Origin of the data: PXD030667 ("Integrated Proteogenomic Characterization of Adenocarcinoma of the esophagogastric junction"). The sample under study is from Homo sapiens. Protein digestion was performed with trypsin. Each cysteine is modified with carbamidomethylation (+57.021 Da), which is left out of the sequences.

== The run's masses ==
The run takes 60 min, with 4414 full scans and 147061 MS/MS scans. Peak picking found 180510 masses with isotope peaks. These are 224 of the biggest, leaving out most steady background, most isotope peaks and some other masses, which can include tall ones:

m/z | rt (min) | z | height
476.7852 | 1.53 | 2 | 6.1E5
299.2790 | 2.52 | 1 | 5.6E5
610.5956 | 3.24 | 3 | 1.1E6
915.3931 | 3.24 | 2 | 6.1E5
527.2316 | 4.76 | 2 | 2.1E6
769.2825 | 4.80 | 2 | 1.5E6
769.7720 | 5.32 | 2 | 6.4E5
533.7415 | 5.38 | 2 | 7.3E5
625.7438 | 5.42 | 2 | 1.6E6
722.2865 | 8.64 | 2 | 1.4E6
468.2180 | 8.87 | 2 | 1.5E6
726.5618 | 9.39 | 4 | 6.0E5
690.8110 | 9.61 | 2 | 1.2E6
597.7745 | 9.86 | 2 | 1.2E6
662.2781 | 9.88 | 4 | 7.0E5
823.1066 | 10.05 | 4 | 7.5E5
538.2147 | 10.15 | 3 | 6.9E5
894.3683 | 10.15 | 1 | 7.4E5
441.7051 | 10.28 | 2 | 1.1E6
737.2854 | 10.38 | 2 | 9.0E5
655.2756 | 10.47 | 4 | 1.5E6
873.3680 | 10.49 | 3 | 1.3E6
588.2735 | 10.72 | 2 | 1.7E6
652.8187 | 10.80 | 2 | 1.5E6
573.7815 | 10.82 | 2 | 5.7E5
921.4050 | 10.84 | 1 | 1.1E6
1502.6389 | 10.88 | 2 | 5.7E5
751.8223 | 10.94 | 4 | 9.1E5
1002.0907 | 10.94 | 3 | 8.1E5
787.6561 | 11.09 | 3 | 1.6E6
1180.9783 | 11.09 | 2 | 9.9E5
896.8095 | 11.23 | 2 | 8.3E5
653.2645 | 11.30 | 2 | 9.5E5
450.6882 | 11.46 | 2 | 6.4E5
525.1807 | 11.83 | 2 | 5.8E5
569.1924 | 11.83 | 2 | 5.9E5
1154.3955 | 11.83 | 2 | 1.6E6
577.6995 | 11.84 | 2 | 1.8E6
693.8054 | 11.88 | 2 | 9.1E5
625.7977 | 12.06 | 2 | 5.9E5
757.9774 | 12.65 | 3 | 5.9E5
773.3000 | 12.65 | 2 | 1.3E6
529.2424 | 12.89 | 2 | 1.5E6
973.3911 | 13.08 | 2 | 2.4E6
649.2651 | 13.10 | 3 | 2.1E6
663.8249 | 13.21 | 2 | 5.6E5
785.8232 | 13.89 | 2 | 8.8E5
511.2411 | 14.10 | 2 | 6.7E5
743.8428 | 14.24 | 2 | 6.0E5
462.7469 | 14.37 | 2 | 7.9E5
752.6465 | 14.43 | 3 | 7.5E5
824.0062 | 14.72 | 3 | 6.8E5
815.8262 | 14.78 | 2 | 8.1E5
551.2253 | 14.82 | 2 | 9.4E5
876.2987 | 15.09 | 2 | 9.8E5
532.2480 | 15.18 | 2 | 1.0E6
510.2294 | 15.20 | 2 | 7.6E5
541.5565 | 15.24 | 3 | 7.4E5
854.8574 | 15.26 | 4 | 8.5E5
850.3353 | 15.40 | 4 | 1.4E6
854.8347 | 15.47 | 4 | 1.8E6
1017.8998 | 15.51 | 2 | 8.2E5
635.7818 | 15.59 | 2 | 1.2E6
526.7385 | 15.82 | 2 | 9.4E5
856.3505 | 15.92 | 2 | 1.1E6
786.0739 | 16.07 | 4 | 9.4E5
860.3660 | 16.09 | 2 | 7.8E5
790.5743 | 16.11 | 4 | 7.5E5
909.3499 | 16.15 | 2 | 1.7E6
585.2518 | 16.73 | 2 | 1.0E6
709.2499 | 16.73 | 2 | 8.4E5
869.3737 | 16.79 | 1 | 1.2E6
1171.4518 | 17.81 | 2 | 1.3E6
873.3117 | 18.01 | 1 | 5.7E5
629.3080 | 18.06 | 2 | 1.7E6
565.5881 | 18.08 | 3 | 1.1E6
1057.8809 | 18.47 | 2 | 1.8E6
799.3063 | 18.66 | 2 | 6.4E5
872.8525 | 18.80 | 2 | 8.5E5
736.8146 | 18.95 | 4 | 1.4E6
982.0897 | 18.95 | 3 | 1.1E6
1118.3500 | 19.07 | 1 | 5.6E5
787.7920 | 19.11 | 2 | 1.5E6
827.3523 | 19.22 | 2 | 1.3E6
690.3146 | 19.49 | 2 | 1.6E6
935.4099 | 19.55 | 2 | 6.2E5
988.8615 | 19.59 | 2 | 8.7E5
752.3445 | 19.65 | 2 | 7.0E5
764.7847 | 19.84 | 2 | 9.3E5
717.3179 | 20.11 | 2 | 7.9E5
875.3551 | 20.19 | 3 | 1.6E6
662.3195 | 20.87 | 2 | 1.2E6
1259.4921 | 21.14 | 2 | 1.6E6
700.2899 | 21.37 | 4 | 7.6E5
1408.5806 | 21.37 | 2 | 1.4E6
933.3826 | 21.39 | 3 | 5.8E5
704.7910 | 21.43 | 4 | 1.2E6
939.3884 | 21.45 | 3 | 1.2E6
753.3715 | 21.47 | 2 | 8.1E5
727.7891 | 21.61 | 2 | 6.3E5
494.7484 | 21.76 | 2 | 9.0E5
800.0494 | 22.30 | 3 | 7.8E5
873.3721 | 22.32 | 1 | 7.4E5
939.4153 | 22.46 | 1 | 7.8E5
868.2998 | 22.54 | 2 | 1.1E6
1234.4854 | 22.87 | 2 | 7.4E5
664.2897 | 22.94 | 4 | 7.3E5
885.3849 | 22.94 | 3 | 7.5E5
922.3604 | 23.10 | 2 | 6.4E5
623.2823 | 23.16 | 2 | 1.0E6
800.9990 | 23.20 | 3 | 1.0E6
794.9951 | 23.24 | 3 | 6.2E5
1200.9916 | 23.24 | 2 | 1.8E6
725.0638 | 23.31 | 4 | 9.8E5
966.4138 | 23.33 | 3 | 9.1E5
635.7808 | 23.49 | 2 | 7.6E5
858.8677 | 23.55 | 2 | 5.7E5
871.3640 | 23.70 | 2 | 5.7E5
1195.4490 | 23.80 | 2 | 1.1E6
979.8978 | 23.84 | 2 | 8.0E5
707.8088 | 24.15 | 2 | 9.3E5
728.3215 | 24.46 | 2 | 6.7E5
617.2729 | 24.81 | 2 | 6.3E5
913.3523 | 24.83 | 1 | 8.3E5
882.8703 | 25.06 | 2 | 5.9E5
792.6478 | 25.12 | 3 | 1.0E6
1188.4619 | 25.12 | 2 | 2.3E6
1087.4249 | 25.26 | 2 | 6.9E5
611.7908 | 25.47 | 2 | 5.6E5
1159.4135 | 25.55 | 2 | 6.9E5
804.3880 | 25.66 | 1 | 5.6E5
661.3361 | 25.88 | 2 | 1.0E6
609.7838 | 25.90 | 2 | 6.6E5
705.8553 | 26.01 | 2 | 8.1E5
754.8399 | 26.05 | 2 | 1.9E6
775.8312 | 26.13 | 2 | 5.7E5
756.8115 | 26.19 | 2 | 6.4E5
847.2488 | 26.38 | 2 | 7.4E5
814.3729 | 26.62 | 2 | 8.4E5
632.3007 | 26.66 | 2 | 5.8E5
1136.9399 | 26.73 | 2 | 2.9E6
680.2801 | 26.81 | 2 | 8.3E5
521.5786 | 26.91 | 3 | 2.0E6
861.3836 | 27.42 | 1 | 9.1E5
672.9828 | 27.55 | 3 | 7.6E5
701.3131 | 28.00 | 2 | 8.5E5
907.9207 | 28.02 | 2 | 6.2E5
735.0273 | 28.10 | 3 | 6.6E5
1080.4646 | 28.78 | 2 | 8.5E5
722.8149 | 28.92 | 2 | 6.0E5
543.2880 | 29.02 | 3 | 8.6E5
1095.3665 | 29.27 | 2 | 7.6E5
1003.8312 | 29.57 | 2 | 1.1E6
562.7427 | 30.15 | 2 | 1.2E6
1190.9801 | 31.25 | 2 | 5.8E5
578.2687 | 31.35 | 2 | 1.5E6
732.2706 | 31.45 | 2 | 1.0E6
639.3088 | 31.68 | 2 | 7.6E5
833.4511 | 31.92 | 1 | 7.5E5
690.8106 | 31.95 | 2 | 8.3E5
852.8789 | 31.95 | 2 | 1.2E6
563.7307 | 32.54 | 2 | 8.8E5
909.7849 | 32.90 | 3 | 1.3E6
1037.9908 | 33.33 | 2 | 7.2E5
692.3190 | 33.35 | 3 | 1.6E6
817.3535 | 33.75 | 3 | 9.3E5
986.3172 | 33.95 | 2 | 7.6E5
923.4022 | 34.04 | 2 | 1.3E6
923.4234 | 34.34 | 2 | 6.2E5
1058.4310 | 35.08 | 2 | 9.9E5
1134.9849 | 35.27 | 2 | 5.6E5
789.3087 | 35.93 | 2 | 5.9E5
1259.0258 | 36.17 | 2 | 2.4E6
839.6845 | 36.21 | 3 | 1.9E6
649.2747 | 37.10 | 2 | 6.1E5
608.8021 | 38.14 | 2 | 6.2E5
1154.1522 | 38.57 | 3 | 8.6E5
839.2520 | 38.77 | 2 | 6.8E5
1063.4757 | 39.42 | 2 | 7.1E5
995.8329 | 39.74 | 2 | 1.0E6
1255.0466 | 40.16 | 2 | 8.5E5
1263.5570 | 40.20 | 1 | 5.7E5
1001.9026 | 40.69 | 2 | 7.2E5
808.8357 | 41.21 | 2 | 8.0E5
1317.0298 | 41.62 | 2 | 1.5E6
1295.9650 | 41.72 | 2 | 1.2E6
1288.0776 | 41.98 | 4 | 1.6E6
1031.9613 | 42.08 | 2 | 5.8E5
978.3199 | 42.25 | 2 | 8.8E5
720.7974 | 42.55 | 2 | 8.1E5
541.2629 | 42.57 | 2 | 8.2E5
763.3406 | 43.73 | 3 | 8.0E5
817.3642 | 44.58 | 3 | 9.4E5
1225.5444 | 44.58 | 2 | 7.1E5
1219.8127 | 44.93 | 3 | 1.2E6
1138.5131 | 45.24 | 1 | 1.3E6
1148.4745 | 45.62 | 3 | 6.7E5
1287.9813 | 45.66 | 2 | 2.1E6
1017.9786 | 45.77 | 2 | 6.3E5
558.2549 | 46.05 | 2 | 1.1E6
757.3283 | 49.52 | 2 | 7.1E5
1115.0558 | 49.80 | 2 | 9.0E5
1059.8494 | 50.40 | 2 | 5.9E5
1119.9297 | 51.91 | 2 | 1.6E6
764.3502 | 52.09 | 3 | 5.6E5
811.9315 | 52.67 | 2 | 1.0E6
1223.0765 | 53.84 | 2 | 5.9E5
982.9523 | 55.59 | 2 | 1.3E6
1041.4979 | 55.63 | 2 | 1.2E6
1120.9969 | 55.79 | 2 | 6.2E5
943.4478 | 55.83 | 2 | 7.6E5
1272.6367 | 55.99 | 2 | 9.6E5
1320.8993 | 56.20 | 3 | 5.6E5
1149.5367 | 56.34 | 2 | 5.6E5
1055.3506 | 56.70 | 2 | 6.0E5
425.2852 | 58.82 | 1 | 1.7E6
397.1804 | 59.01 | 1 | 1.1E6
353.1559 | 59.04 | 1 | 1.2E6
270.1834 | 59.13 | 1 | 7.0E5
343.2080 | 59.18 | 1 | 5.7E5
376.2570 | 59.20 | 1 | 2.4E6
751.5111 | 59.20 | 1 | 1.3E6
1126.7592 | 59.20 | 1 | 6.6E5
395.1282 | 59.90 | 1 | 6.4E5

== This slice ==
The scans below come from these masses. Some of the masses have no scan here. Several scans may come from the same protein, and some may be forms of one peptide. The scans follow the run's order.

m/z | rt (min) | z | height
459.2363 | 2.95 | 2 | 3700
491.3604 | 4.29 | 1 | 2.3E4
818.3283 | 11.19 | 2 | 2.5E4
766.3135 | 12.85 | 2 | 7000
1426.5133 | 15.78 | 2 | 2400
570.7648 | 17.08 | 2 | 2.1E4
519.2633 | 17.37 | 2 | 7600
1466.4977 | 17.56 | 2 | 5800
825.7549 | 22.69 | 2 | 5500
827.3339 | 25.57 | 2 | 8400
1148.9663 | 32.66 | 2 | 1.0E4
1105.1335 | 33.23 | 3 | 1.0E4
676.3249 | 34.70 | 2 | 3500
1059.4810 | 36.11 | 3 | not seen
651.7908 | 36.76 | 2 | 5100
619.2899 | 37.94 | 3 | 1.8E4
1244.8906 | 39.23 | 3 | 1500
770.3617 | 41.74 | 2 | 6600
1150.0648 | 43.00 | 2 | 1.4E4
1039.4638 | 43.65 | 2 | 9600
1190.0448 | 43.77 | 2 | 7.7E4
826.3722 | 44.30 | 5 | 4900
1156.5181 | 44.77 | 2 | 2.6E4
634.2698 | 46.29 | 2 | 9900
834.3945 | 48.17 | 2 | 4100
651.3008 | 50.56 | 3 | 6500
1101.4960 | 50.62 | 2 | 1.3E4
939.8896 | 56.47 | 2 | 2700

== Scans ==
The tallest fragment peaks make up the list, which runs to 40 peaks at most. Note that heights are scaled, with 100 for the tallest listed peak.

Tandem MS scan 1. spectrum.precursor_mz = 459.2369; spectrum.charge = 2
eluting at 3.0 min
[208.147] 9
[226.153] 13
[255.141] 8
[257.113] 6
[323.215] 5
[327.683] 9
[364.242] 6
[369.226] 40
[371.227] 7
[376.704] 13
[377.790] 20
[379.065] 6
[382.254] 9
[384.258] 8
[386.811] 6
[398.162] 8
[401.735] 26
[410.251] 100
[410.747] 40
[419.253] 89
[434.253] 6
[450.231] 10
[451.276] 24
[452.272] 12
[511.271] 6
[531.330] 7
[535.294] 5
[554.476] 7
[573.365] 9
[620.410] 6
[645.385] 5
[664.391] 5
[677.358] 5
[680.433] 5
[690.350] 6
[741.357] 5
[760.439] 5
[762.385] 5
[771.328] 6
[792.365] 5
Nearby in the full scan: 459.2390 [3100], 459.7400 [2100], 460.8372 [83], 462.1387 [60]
Peak identities: precursor-98^2 (410.251); y3 (369.226); b4-98 (451.276); b2 (226.153); precursor-18^2 (450.231); b2-18 (208.147); b3 (382.254); y2-17 (255.141); b3-18 (364.242); b6-98 (645.385)
Best candidate: KPRS[Phospho]PPR
ID confidence: very likely
From: Myelin-associated oligodendrocyte basic protein (MOBP, Q13875) (or a close relative)

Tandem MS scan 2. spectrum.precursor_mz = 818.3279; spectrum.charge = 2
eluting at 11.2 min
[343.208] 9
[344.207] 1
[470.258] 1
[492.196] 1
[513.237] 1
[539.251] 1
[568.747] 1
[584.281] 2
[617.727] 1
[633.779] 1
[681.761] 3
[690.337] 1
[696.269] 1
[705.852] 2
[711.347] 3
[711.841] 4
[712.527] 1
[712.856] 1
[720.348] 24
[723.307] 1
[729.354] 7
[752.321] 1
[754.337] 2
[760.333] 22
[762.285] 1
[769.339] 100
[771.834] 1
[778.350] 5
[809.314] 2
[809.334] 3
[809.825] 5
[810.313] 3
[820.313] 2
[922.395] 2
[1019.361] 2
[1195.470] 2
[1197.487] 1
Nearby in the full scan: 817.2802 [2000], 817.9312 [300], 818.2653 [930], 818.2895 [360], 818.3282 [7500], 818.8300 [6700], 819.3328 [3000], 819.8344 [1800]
Peak identities: precursor-98^2 (769.339); y3 (343.208); y12^2 (681.761); b12-98 (1195.470); y8 (1019.361); y11^2 (617.727); y4-18 (492.196); y11-98^2 (568.747); y6 (696.269)
Best candidate: SSVQGASS[Phospho]REGS[Phospho]PAR
ID confidence: likely
Alternatives: SSVQGAS[Phospho]SREGS[Phospho]PAR (long shot)
From: BAG family molecular chaperone regulator 3 (BAG3, O95817)

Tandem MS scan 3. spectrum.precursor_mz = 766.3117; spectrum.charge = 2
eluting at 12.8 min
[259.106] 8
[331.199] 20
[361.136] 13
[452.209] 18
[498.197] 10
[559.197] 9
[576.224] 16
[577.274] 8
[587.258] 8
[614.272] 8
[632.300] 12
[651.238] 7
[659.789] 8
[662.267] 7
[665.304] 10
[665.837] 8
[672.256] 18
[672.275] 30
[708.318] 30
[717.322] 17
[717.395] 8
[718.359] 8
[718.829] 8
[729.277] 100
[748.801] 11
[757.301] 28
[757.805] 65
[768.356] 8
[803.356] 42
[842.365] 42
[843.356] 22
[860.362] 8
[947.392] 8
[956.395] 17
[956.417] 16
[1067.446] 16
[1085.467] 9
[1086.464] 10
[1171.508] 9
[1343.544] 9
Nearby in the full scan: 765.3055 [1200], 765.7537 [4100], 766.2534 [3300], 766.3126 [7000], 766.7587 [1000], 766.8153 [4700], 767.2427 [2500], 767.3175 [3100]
Peak identities: y7 (729.277); precursor-17^2 (757.805); y8 (842.365); b8 (803.356); y13^2 (672.275); precursor-18^2 (757.301); b9-17 (843.356); y3 (331.199); y6 (672.256); precursor-98^2 (717.322); y9 (956.417); b6 (576.224); y10-17 (1067.446); b4 (361.136); y4 (498.197); y13 (1343.544); y11 (1171.508); b6-17 (559.197); b10 (947.392); b9 (860.362)
Best candidate: STGDSQNLGSSS[Phospho]PSK
ID confidence: very likely
From: Growth arrest-specific protein 7 (GAS7, O60861)

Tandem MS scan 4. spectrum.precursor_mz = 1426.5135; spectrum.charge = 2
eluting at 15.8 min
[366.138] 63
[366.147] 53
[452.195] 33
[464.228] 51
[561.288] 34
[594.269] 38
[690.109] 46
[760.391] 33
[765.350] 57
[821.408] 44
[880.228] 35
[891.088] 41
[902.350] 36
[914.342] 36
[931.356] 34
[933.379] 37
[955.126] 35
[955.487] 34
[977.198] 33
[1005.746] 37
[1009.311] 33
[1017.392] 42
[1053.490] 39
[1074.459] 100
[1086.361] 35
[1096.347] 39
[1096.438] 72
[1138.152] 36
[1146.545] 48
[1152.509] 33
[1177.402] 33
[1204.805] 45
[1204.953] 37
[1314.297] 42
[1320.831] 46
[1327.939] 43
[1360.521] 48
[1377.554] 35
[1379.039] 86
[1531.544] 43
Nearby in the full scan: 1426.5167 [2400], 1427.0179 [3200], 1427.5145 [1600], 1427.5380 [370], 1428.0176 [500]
Peak identities: y7 (765.350); y4 (464.228); b9-17 (1096.347); precursor-98^2 (1377.554); b19-17^2 (1086.361)
Best candidate: NY[Phospho]AESDHSEDEDNDNNSATAEESTK
ID confidence: long shot
Alternatives: NYAESDHS[Phospho]EDEDNDNNSATAEESTK (long shot); NYAESDHSEDEDNDNNS[Phospho]ATAEESTK (long shot); NYAES[Phospho]DHSEDEDNDNNSATAEESTK (long shot)
From: Arginine-glutamic acid dipeptide repeats protein (RERE, Q9P2R6), if the peptide is right

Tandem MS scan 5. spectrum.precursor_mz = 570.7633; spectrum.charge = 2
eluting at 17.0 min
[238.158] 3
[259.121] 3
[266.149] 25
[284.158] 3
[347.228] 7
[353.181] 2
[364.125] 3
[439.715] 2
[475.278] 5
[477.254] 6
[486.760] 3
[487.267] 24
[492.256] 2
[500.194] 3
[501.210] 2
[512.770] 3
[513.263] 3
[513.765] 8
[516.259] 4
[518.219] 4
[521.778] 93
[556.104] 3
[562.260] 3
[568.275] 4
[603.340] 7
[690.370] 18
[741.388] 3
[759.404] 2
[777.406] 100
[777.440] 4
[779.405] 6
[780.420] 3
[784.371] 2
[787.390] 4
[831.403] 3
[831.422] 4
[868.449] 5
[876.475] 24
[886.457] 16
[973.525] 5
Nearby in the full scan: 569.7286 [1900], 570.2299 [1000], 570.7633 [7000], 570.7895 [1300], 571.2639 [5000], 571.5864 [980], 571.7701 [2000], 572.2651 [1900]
Peak identities: y7 (777.406); precursor-98^2 (521.778); b3-98 (266.149); y9^2 (487.267); y8 (876.475); y6 (690.370); y3 (347.228); y5 (603.340); y4 (475.278); y9 (973.525); b6-98 (568.275); b3 (364.125); int. PVS (284.158); y7-18 (759.404); b4-98 (353.181)
Best candidate: S[Phospho]PVSSQQSLK
ID confidence: near certain
From: GRIP and coiled-coil domain-containing protein 2 (GCC2, Q8IWJ2)

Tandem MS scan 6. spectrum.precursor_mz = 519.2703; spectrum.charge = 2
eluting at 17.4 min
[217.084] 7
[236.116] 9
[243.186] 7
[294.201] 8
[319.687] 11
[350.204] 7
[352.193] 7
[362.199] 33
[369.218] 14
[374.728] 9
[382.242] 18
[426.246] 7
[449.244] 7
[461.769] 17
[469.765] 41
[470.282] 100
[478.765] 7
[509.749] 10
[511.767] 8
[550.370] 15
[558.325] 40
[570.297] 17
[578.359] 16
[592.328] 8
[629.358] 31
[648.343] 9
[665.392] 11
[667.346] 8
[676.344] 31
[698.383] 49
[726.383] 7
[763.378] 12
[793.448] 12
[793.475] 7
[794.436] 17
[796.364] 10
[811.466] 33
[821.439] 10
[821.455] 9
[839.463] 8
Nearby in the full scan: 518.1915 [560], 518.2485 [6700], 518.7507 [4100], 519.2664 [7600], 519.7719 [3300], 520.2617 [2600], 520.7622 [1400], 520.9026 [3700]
Peak identities: precursor-98^2 (470.282); y7-98 (698.383); y5 (558.325); y3 (362.199); y8-98 (811.466); b6 (676.344); y6 (629.358); b4-98 (382.242); b6-98 (578.359); b8-98 (793.448); b7 (763.378); b7-98 (665.392); y7 (796.364)
Best candidate: KLS[Phospho]APVSQK
ID confidence: near certain
From: MyoD family inhibitor domain-containing protein (MDFIC, Q9P1T7)

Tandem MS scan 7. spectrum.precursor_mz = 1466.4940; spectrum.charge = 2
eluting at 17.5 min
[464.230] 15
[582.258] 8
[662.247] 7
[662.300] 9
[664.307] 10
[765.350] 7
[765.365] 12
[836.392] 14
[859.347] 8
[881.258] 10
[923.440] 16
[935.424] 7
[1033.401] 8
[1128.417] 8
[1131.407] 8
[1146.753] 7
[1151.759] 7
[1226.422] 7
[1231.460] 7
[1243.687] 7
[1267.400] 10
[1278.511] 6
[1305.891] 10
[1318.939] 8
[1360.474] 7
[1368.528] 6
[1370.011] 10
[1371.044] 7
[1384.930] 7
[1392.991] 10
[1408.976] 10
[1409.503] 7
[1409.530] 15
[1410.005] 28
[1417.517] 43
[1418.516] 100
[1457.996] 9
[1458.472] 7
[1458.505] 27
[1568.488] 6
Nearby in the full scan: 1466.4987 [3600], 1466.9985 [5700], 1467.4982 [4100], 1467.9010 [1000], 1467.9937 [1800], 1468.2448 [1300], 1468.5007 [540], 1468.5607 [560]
Peak identities: precursor-98^2 (1417.517); precursor-17^2 13C (1458.505); y9 (923.440); y4 (464.230); y8 (836.392); y7 (765.365); y6 (664.307); precursor-17^2 (1457.996); y23-18^2 (1318.939); y24-98^2 (1360.474); b24-17^2 (1384.930); y24^2 (1409.503); b6-98 (662.247); b13-98 (1568.488)
Best candidate: NYAES[Phospho]DHS[Phospho]EDEDNDNNSATAEESTK
ID confidence: toss-up
Alternatives: NY[Phospho]AESDHS[Phospho]EDEDNDNNSATAEESTK (long shot); NYAES[Phospho]DHSEDEDNDNNS[Phospho]ATAEESTK (long shot); NY[Phospho]AES[Phospho]DHSEDEDNDNNSATAEESTK (long shot)
From: Arginine-glutamic acid dipeptide repeats protein (RERE, Q9P2R6), if the peptide is right

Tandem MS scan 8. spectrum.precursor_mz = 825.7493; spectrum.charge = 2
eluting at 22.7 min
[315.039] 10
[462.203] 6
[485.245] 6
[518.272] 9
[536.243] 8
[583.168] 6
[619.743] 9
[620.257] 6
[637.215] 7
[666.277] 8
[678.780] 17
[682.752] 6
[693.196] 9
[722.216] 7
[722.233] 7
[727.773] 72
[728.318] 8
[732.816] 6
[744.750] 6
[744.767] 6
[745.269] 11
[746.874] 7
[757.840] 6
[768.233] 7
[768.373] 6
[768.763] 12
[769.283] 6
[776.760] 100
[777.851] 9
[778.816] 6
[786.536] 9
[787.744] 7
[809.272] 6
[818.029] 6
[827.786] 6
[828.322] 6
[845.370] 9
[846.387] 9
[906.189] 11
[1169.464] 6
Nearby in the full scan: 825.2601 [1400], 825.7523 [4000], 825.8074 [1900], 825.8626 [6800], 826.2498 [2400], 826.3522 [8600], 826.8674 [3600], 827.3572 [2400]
Peak identities: precursor-98^2 (776.760); b7-98 (906.189); b2 (315.039); y10-98^2 (619.743); y4 (518.272); y9-98^2 (536.243); y9 (1169.464)
Best candidate: M[Oxidation]S[Phospho]S[Phospho]PET[Phospho]DEEIEK
ID confidence: likely
From: BRCA1-A complex subunit Abraxas 1 (ABRAXAS1, Q6UWZ7), if the peptide is right

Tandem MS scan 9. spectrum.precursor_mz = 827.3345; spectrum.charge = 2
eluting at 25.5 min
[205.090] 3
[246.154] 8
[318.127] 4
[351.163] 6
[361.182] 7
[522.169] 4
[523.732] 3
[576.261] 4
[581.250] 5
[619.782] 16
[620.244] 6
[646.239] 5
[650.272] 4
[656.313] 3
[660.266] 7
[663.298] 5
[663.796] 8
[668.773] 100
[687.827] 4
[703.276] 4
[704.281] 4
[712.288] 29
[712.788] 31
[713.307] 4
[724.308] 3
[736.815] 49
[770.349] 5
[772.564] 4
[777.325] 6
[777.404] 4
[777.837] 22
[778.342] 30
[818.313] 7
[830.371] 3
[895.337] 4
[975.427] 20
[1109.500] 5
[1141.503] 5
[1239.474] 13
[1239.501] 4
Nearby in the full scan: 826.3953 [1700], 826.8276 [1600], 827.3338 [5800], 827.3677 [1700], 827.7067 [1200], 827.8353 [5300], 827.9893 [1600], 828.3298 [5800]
Peak identities: y12^2 (668.773); y13^2 13C (712.788); precursor-98^2 (778.342); y13^2 (712.288); y9 (975.427); y12-98^2 (619.782); y2 (246.154); y12-17^2 (660.266); y3 (361.182); y11^2 (620.244); b6-98 (581.250); y11-98 (1141.503); y13-98^2 (663.298); b3 (318.127); y13-18^2 (703.276); y11 (1239.501)
Best candidate: TESPPS[Phospho]PSSDVEDAR
ID confidence: very likely
From: Leucine zipper putative tumor suppressor 2 (LZTS2, Q9BRK4)

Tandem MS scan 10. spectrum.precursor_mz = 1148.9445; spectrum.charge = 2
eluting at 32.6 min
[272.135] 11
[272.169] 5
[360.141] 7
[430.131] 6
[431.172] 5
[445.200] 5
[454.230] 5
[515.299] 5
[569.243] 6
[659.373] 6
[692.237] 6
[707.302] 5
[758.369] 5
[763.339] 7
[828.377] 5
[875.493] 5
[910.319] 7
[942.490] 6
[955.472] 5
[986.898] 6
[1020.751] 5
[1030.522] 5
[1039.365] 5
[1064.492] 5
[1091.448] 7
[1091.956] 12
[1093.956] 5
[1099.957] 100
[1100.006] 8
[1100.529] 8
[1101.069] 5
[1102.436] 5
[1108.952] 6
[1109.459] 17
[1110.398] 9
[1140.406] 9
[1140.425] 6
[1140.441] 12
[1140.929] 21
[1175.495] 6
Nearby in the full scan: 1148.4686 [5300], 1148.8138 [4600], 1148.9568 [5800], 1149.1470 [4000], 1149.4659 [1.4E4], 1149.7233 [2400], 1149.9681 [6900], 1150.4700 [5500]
Peak identities: nothing assigned
Best candidate: no confident match

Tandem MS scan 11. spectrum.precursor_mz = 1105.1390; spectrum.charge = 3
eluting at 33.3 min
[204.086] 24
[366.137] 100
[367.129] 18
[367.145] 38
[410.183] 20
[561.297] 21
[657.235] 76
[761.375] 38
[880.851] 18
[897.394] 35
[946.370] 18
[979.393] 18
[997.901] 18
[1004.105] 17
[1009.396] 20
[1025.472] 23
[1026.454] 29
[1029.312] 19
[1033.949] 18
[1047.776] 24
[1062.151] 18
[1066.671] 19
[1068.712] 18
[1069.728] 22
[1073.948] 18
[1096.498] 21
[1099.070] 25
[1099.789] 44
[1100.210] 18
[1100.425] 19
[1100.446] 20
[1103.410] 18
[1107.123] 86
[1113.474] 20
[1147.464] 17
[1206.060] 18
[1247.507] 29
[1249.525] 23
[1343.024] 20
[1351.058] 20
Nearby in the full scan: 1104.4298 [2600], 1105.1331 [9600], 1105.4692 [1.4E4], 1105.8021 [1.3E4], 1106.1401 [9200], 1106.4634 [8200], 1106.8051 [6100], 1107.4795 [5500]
Peak identities: nothing assigned
Best candidate: no confident match

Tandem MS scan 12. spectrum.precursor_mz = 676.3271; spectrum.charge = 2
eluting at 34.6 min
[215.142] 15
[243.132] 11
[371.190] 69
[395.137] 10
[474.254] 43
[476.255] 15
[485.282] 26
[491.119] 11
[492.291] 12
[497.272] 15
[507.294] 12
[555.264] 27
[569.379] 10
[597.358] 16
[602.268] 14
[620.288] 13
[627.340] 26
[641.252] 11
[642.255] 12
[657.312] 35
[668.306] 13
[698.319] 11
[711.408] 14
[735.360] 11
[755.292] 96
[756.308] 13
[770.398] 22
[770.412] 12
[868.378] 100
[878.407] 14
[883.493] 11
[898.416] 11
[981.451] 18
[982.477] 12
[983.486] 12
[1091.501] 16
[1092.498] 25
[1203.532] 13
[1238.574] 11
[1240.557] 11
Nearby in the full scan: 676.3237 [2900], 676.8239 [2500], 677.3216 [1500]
Peak identities: y7 (868.378); y6 (755.292); b3 (371.190); y4 (474.254); y6-98 (657.312); y9^2 (555.264); precursor-98^2 (627.340); y9-17 (1092.498); y7-98 (770.398); y8 (981.451); b5 (597.358); y9-18 (1091.501); a2 (215.142); b7 (878.407); b6 (711.408); b2 (243.132); y10 (1238.574); y8-98 (883.493); y5 (641.252)
Best candidate: LEQLLNS[Phospho]PETK
ID confidence: near certain
From: GRIP and coiled-coil domain-containing protein 2 (GCC2, Q8IWJ2)

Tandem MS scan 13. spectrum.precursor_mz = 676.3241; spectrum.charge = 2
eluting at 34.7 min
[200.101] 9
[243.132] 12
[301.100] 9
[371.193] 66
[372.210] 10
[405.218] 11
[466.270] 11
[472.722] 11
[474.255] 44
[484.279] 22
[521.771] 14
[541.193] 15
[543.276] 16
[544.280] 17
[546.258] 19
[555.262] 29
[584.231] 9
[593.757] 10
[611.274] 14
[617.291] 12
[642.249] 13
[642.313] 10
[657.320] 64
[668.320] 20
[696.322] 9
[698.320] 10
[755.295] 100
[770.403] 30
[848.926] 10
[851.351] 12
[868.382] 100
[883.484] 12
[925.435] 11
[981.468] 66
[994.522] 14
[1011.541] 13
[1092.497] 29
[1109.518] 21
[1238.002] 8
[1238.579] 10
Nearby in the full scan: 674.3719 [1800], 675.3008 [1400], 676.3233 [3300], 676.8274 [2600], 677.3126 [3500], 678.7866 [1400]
Same precursor as scan 12 and at about the same time. The peaks in common include that scan's b2, b3, y4, y6, y7, y8, y9^2 and y10.
Peak identities: y7 (868.382); y6 (755.295); b3 (371.193); y8 (981.468); y6-98 (657.320); y4 (474.255); y7-98 (770.403); y9^2 (555.262); y9-17 (1092.497); b4 (484.279); y9 (1109.518); y9-18^2 (546.258); y5-98 (543.276); y10-17^2 (611.274); y9-98 (1011.541); y8-98 (883.484); y7-17 (851.351); b2 (243.132); b4-18 (466.270); y10 (1238.579)
Best candidate: LEQLLNS[Phospho]PETK
ID confidence: near certain
From: GRIP and coiled-coil domain-containing protein 2 (GCC2, Q8IWJ2)

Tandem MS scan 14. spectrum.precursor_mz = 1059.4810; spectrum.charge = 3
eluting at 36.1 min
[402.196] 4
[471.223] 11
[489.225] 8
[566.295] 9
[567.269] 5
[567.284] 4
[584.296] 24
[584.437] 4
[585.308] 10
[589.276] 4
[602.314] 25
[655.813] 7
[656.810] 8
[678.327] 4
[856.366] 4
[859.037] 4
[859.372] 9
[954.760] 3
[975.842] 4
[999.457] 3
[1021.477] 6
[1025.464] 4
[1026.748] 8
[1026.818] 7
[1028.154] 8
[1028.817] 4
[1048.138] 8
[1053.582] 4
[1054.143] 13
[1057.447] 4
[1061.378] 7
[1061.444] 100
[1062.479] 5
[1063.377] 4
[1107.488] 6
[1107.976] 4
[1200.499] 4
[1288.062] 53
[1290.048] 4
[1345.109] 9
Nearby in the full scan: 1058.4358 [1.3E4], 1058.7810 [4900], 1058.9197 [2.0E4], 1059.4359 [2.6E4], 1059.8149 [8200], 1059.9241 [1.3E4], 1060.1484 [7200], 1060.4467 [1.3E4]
Peak identities: y26^2 (1288.062); b6 (602.314); b6-18 (584.296); b5-18 (471.223); b5 (489.225); precursor-98^3 (1026.818); y23^2 (1107.488); y17^2 (856.366); b4 (402.196); y29^3 (954.760)
Best candidate: NSLSSLPTYSTGGAEPTTSSPGGHLPS[Phospho]HGSGR
ID confidence: long shot
Alternatives: NSLSSLPTYSTGGAEPTTSSPGGHLPSHGS[Phospho]GR (long shot); NSLSSLPTYSTGGAEPTTSS[Phospho]PGGHLPSHGSGR (long shot)
From: Leucine zipper putative tumor suppressor 2 (LZTS2, Q9BRK4), if the peptide is right

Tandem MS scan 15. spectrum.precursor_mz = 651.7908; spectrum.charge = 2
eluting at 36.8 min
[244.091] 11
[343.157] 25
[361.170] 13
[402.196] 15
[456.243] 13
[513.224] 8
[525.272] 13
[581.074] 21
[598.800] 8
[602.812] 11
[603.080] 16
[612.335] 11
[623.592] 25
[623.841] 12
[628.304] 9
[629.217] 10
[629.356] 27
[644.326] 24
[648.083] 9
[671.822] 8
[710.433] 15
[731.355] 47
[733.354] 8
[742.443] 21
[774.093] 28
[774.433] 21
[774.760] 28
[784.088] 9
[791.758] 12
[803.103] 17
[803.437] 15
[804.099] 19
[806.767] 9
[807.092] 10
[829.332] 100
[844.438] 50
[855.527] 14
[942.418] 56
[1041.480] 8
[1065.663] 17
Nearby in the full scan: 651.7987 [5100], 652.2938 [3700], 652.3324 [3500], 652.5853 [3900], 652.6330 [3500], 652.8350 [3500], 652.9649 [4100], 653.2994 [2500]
Peak identities: y7 (829.332); y8 (942.418); y8-98 (844.438); y7-98 (731.355); b4-18 (343.157); y6-98 (644.326); y4-98 (402.196); b4 (361.170); b5-18 (456.243); b3-18 (244.091); precursor-98^2 (602.812); y5 (629.217); y9 (1041.480)
Best candidate: SSSVLSLEGS[Phospho]EK
ID confidence: near certain
From: Pleckstrin homology domain-containing family G member 3 (PLEKHG3, A1L390)

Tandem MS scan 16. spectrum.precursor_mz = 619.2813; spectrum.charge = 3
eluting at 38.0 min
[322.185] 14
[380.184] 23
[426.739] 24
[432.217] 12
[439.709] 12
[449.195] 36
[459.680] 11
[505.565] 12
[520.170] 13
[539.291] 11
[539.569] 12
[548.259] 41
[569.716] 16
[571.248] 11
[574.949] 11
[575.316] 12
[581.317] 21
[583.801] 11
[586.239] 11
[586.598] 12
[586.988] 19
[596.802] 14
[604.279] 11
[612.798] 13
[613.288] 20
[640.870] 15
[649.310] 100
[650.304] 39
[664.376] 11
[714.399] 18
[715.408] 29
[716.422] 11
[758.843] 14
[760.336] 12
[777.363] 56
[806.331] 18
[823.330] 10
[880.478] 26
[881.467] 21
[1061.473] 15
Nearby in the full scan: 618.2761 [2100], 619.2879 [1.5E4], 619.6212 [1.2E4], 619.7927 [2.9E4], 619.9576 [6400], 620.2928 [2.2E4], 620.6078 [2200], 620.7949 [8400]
Peak identities: y5 (649.310); y6 (777.363); y4 (548.259); y3 (449.195); b8-98 (880.478); y6-18^2 (380.184); precursor-18^3 (613.288); b9-18 (1061.473); y7^2 (439.709); y6-17 (760.336); b10^2 (604.279); b6 (664.376)
Best candidate: IVHLSNS[Phospho]FTQTVNCR
ID confidence: very likely
From: Phosphatidylinositol 4-kinase type 2-beta (PI4K2B, Q8TCG2)

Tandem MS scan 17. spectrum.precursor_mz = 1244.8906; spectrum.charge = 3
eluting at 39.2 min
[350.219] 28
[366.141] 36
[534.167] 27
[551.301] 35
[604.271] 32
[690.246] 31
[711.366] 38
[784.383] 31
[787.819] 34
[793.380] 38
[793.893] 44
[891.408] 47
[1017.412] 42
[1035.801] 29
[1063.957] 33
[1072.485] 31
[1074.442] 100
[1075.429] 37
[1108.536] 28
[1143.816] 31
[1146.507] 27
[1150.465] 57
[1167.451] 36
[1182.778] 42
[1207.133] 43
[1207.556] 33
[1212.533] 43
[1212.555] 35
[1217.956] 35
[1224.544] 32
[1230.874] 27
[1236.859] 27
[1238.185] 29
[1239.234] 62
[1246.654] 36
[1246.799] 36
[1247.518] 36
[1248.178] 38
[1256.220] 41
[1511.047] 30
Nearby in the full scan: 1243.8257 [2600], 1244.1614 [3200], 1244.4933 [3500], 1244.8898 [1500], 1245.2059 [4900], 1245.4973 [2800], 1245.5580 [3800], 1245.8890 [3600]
Peak identities: b18^2 (1074.442); precursor-17^3 (1239.234); y15^2 (793.380); b5 (551.301); b13-17^2 (787.819); y15-18^2 (784.383); b3 (350.219)
Best candidate: LVHNSQACCRS[Phospho]PTPALCDPPACSLPVASQPPQH
ID confidence: long shot
Alternatives: LVHNSQACCRSPT[Phospho]PALCDPPACSLPVASQPPQH (long shot); LVHNS[Phospho]QACCRSPTPALCDPPACSLPVASQPPQH (long shot)
From: Arginine-glutamic acid dipeptide repeats protein (RERE, Q9P2R6), if the peptide is right

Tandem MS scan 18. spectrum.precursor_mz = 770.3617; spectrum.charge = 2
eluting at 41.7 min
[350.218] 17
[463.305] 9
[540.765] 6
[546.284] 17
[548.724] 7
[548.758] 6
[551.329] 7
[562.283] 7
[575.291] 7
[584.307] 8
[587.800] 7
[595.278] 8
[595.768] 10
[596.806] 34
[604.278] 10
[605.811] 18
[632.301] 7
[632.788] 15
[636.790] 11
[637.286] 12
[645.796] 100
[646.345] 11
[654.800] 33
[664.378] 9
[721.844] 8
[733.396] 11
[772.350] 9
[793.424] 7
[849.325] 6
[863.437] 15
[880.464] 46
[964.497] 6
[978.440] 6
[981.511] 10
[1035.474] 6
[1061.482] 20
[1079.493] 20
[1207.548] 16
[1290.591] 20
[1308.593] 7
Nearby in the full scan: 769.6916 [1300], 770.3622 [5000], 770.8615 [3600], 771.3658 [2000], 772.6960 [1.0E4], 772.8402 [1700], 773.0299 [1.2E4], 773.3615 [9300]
Peak identities: b11-18^2 (645.796); b8-98 (880.464); b11^2 (654.800); b11-18 (1290.591); b9 (1079.493); b9-18 (1061.482); b11-98^2 (605.811); b3 (350.218); b10 (1207.548); b7-98 (733.396); b9-98 (981.511); b10-17^2 (595.768); b10^2 (604.278); b6 (664.378); b4 (463.305); b10-18^2 (595.278); y5 (562.283); b11 (1308.593); b8 (978.440)
Best candidate: IVHLSNS[Phospho]FTQTVN
ID confidence: very likely
Alternatives: IVHLS[Phospho]NSFTQTVN (long shot)
From: Phosphatidylinositol 4-kinase type 2-beta (PI4K2B, Q8TCG2)

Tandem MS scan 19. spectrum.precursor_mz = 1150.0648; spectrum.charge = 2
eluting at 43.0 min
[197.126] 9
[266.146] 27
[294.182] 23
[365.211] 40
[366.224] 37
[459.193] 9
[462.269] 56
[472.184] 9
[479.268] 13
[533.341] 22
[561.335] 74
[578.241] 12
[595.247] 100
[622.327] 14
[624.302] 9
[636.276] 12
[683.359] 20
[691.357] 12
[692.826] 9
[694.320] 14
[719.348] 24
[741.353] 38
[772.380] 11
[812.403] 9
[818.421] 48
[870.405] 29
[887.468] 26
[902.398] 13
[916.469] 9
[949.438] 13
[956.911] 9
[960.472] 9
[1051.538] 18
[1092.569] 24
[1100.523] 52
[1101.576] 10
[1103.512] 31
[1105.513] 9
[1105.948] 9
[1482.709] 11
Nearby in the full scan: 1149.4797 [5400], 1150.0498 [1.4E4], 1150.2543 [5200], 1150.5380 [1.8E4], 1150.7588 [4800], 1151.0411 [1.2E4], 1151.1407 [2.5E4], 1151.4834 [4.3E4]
Peak identities: y5 (595.247); b6 (561.335); b5 (462.269); y22^2 (1100.523); b8 (818.421); b4 (365.211); y15^2 (741.353); y11 (1103.512); y12-98 (1092.569); b3 (294.182); a6 (533.341); y22-98^2 (1051.538); y6 (694.320); y9 (949.438); int. PCPPPS (636.276); y16-98^2 (772.380); y14^2 (692.826); b2 (197.126)
Best candidate: VPPAPVPCPPPSPGPSAVPSS[Phospho]PK
ID confidence: likely
Alternatives: VPPAPVPCPPPSPGPSAVPS[Phospho]SPK (long shot)
From: BAG family molecular chaperone regulator 3 (BAG3, O95817)

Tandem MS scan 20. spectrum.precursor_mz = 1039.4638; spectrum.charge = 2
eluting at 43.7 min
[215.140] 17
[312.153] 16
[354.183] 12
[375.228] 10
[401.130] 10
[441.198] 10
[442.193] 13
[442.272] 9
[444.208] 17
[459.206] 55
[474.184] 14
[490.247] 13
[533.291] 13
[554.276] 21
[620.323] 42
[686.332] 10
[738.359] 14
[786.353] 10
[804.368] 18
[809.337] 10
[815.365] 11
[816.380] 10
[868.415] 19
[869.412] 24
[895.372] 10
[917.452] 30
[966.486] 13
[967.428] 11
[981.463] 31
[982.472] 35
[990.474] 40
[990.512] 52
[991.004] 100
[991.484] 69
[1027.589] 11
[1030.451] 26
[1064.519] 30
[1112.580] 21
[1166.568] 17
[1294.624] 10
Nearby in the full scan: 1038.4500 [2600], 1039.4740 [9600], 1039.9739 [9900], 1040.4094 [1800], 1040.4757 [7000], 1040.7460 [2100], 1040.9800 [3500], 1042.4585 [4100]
Peak identities: b4 (459.206); y5 (620.323); precursor-98^2 (990.474); y8-98 (917.452); y9-98 (1064.519); precursor-18^2 (1030.451); y15-98^2 (869.412); b5-18 (554.276); y7-98 (804.368); int. SELN (444.208); a2 (215.140); b3-18 (312.153); y4 (533.291); b7 (815.365); b6 (686.332); b4-18 (441.198); y11-98 (1294.624)
Best candidate: EISELNETFLS[Phospho]DSEKEK
ID confidence: very likely
From: GRIP and coiled-coil domain-containing protein 2 (GCC2, Q8IWJ2)

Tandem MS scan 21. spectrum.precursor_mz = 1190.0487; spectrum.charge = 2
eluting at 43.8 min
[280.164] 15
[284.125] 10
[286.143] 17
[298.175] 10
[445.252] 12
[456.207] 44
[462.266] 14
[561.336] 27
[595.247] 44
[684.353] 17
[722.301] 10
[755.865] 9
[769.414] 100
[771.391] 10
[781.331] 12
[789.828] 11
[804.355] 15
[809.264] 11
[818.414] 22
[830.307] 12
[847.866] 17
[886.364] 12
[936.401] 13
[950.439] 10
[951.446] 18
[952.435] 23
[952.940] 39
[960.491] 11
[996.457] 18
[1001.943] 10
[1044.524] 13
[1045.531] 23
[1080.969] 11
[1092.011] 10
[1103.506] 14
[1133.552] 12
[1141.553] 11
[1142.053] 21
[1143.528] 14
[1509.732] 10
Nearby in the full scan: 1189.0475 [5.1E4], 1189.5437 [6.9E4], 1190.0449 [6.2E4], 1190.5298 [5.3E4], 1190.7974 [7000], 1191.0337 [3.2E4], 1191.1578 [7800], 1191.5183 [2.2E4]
Peak identities: y5 (595.247); b6 (561.336); b8 (818.414); y11 (1103.506); b5 (462.266); y15^2 (781.331)
Best candidate: VPPAPVPCPPPS[Phospho]PGPSAVPSS[Phospho]PK
ID confidence: toss-up
Alternatives: VPPAPVPCPPPS[Phospho]PGPSAVPS[Phospho]SPK (long shot)
From: BAG family molecular chaperone regulator 3 (BAG3, O95817), if the peptide is right

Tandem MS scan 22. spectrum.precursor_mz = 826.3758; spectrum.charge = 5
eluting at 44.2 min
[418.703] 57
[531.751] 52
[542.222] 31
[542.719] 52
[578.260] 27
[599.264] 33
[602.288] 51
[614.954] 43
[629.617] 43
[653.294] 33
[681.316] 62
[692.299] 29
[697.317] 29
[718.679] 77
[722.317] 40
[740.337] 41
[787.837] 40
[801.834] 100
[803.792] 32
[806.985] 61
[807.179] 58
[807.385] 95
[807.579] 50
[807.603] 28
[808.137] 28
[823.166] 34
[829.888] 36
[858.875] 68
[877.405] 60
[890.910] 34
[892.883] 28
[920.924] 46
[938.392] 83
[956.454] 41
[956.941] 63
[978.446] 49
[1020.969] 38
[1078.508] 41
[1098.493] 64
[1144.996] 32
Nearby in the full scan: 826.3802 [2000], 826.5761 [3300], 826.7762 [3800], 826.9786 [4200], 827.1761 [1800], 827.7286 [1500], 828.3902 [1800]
Peak identities: b14^2 (801.834); b16^2 (938.392); y21^3 (718.679); y17^2 (877.405); y8^2 (418.703); y10^2 (531.751); y6 (602.288); y18^2 (920.924); y19^2 (956.454); y7-17 (722.317); y20^2 (1020.969); y13^2 (653.294); b10^2 (542.222)
Best candidate: RAS[Phospho]GPPGNEHLYENLCVLEASPTLHGGEPEPHEGPGSR
ID confidence: toss-up
Alternatives: RASGPPGNEHLY[Phospho]ENLCVLEASPTLHGGEPEPHEGPGSR (toss-up)
From: Docking protein 3 (DOK3, Q7L591)

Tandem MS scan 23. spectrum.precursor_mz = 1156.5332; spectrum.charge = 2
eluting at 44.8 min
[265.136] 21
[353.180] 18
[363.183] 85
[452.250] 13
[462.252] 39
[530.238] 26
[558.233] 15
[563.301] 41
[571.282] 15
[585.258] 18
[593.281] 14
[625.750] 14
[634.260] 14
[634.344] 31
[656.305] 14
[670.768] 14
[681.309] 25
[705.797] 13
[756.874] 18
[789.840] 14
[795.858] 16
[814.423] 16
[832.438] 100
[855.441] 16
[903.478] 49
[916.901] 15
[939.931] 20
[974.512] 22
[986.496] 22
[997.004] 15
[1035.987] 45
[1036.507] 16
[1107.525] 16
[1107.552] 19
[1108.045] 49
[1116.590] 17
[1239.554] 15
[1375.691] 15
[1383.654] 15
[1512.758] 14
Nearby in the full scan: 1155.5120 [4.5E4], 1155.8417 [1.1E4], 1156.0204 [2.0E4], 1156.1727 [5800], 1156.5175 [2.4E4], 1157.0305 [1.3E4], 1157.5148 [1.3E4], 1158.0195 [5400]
Peak identities: y8 (832.438); y3 (363.183); y9 (903.478); precursor-98^2 13C (1108.045); y5 (563.301); y4 (462.252); y6 (634.344); y20-98^2 (986.496); y10 (974.512); precursor-98^2 (1107.552); y15^2 (756.874); y12 (1116.590); y8-18 (814.423); y14 (1375.691); b18-18^2 (916.901); int. PPS[Phospho]PV (558.233); int. PVHCV (593.281); b13-98^2 (656.305); y15 (1512.758); b11^2 (634.260)
Best candidate: [Acetyl]-AEPPS[Phospho]PVHCVAAAAPTATVSEK
ID confidence: near certain
From: Lysine-specific demethylase RSBN1L (RSBN1L, Q6PCB5)

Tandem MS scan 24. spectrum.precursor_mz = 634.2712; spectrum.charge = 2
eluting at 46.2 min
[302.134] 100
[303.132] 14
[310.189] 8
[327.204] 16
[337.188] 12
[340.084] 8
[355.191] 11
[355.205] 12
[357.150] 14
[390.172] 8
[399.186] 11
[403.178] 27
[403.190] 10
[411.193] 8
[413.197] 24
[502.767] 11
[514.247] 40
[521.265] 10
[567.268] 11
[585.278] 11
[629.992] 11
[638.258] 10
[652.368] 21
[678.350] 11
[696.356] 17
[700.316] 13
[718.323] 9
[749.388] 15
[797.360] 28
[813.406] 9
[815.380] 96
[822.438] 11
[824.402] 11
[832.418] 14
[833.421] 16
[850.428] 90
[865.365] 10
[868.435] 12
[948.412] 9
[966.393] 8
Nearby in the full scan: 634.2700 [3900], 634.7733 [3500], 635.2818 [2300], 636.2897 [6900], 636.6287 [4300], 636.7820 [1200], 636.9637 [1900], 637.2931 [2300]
Peak identities: y3 (302.134); y8 (815.380); int. PSLDT (514.247); y8-18 (797.360); y4 (403.178); b7-98 (652.368); y7-18 (700.316); b9-98 (868.435); precursor-98^2 (585.278); b4-98 (355.191); b8 (865.365); b9-18 (948.412); y7 (718.323); b3 (340.084)
Best candidate: ATS[Phospho]LPSLDTPGE
ID confidence: likely
Alternatives: AT[Phospho]SLPSLDTPGE (long shot)
From: Docking protein 3 (DOK3, Q7L591)

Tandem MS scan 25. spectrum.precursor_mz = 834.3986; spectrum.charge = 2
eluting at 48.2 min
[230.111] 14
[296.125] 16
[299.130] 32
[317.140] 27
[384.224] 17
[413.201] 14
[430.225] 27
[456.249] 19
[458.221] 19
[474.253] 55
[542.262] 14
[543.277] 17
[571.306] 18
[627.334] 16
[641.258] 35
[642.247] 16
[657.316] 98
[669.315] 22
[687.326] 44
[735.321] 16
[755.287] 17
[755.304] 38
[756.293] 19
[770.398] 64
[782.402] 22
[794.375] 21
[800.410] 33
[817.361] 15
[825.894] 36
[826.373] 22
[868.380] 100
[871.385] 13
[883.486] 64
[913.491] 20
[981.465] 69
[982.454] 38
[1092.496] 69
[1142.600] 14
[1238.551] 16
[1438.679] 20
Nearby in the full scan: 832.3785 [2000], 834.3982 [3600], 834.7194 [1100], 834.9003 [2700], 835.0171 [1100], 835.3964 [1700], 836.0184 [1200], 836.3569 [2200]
Relative to scan 12, this peptide measures about 316.14 Da heavier. Shared peaks include that scan's y4, y5, y6, y7, y8 and y10. Moved by the same mass: that scan's b3 to 687.326 (b6 here), b5 to 913.491 (b8 here).
Peak identities: y7 (868.380); y6-98 (657.316); y8 (981.465); y9-17 (1092.496); y7-98 (770.398); y8-98 (883.486); y4 (474.253); b6 (687.326); y6 (755.304); precursor-17^2 (825.894); y5 (641.258); b7 (800.410); b3-18 (299.130); b3 (317.140); b4 (430.225); b6-18 (669.315); b7-18 (782.402); y12 (1438.679); b8 (913.491); int. QSLE (458.221); y4-18 (456.249); y5-98 (543.277); y11-98^2 (627.334); y10 (1238.551); b2 (230.111); b4-17 (413.201)
Best candidate: TQSLEQLLNS[Phospho]PETK
ID confidence: near certain
From: GRIP and coiled-coil domain-containing protein 2 (GCC2, Q8IWJ2)

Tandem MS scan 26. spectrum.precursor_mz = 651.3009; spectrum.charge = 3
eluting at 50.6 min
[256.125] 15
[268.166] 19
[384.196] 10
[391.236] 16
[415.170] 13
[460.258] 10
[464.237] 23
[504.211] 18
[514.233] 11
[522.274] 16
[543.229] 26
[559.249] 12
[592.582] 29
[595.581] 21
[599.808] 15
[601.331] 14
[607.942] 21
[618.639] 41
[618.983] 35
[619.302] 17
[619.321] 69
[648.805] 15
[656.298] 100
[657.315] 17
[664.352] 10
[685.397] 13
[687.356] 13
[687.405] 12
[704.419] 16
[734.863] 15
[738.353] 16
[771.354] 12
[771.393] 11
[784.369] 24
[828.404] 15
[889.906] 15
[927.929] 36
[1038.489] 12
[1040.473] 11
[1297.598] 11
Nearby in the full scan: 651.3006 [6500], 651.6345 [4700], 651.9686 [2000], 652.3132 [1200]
Peak identities: b6 (656.298); precursor-98^3 (618.639); y16^2 (927.929); b5 (543.229); int. PVA (268.166); y3 (391.236); a3 (256.125); y11-98^2 (599.808); y11^2 (648.805); y6-98 (685.397); b10 (1038.489); int. PVADM (514.233); y4-98 (460.258)
Best candidate: PGEQMIPVADMPKS[Phospho]PFK
ID confidence: very likely
From: Lysine-specific demethylase RSBN1L (RSBN1L, Q6PCB5)

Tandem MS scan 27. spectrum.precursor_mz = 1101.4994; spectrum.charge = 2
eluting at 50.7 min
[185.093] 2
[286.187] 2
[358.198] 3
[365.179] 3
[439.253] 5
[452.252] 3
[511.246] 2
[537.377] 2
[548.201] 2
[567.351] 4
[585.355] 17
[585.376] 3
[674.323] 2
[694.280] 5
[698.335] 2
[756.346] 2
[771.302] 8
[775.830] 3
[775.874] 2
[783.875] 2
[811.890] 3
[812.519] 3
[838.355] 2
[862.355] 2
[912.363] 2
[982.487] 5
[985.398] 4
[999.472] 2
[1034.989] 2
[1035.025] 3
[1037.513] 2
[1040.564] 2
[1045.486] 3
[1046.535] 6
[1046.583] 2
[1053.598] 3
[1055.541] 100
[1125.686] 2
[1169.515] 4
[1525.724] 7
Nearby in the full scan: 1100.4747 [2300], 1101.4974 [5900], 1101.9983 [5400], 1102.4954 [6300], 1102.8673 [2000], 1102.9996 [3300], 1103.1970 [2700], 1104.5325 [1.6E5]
Peak identities: y7 (694.280); b5 (452.252)
Best candidate: GPLPSPTAGLEESSGQGPSS[Phospho]PVA
ID confidence: toss-up
Alternatives: GPLPSPTAGLEESSGQGPS[Phospho]SPVA (long shot)
From: Pleckstrin homology domain-containing family G member 3 (PLEKHG3, A1L390), if the peptide is right

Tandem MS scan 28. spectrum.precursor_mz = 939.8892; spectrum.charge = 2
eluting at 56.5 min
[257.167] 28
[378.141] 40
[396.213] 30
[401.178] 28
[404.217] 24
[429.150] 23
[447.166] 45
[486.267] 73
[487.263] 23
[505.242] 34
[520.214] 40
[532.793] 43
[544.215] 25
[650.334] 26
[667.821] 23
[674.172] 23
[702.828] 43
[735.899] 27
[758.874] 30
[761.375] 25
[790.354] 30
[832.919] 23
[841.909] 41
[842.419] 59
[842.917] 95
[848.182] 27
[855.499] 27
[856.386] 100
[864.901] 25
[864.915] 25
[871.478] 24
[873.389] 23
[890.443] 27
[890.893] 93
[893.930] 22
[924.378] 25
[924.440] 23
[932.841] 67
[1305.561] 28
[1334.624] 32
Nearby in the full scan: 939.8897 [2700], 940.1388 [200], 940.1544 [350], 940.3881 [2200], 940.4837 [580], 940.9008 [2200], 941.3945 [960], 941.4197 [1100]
Peak identities: y14^2 (856.386); precursor-98^2 (890.893); y4 (486.267); b4-98 (447.166); b3 (378.141); y11 (1334.624); y13-98^2 (758.874); b5-98 (544.215); y11^2 (667.821)
Best candidate: S[Phospho]PLS[Phospho]PTETFSWPDVR
ID confidence: very likely
From: Pleckstrin homology domain-containing family G member 3 (PLEKHG3, A1L390)

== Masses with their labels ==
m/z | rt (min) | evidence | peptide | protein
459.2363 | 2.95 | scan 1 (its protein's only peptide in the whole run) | KPRS[Phospho]PPR | MOBP (or a close relative) (rests on one peptide)
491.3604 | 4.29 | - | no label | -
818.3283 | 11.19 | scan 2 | SSVQGASS[Phospho]REGS[Phospho]PAR (site uncertain) | BAG3
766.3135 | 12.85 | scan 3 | STGDSQNLGSSS[Phospho]PSK | GAS7
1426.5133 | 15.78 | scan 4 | NY[Phospho]AESDHSEDEDNDNNSATAEESTK (only a guess) | RERE, if the peptide is right
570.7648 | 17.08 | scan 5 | S[Phospho]PVSSQQSLK | GCC2
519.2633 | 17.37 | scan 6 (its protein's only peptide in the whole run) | KLS[Phospho]APVSQK | MDFIC (rests on one peptide)
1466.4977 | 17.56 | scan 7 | NYAES[Phospho]DHS[Phospho]EDEDNDNNSATAEESTK (uncertain) | RERE, if the peptide is right
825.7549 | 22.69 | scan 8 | M[Oxidation]S[Phospho]S[Phospho]PET[Phospho]DEEIEK (uncertain) | ABRAXAS1, if the peptide is right
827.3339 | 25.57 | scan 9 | TESPPS[Phospho]PSSDVEDAR | LZTS2
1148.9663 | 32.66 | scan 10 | no label | -
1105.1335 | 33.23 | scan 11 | no label | -
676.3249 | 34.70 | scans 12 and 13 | LEQLLNS[Phospho]PETK | GCC2
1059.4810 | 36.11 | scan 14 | NSLSSLPTYSTGGAEPTTSSPGGHLPS[Phospho]HGSGR (only a guess) | LZTS2, if the peptide is right
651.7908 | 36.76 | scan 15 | SSSVLSLEGS[Phospho]EK | PLEKHG3
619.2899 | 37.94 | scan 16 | IVHLSNS[Phospho]FTQTVNCR | PI4K2B
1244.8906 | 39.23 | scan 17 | LVHNSQACCRS[Phospho]PTPALCDPPACSLPVASQPPQH (only a guess) | RERE, if the peptide is right
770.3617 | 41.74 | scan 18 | IVHLSNS[Phospho]FTQTVN (site uncertain) | PI4K2B
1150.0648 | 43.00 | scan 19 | VPPAPVPCPPPSPGPSAVPSS[Phospho]PK (site uncertain) | BAG3
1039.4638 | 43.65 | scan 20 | EISELNETFLS[Phospho]DSEKEK | GCC2
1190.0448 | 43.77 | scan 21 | VPPAPVPCPPPS[Phospho]PGPSAVPSS[Phospho]PK (only a guess) | BAG3, if the peptide is right
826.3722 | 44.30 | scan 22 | RAS[Phospho]GPPGNEHLYENLCVLEASPTLHGGEPEPHEGPGSR (site uncertain) | DOK3
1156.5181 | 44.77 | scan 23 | [Acetyl]-AEPPS[Phospho]PVHCVAAAAPTATVSEK | RSBN1L
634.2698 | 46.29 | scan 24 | ATS[Phospho]LPSLDTPGE (site uncertain) | DOK3
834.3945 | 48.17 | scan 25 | TQSLEQLLNS[Phospho]PETK | GCC2
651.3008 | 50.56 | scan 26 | PGEQMIPVADMPKS[Phospho]PFK | RSBN1L
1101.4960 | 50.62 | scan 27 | GPLPSPTAGLEESSGQGPSS[Phospho]PVA (uncertain) | PLEKHG3, if the peptide is right
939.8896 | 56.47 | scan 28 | S[Phospho]PLS[Phospho]PTETFSWPDVR | PLEKHG3

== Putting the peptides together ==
- Scans 2 and 19: 2 peptides of BAG family molecular chaperone regulator 3 (BAG3, O95817). These scans cover residues 268-282 and 366-388 of its 575 residues. Scan 21 may belong here too.
- Scans 5, 12, 13, 20 and 25: 4 peptides of GRIP and coiled-coil domain-containing protein 2 (GCC2, Q8IWJ2). These scans cover residues 436-452, 1483-1492 and 1533-1546 of its 1684 residues.
- Scans 15 and 28: 2 peptides of Pleckstrin homology domain-containing family G member 3 (PLEKHG3, A1L390). These scans cover residues 638-649 and 1037-1051 of its 1219 residues. Scan 27 may belong here too.
- Scans 16 and 18: 2 peptides of Phosphatidylinositol 4-kinase type 2-beta (PI4K2B, Q8TCG2). These scans cover residues 460-474 of its 481 residues.
- Scans 22 and 24: 2 peptides of Docking protein 3 (DOK3, Q7L591). These scans cover residues 328-339 and 387-424 of its 496 residues.
- Scans 23 and 26: 2 peptides of Lysine-specific demethylase RSBN1L (RSBN1L, Q6PCB5). These scans cover residues 2-23 and 523-539 of its 846 residues.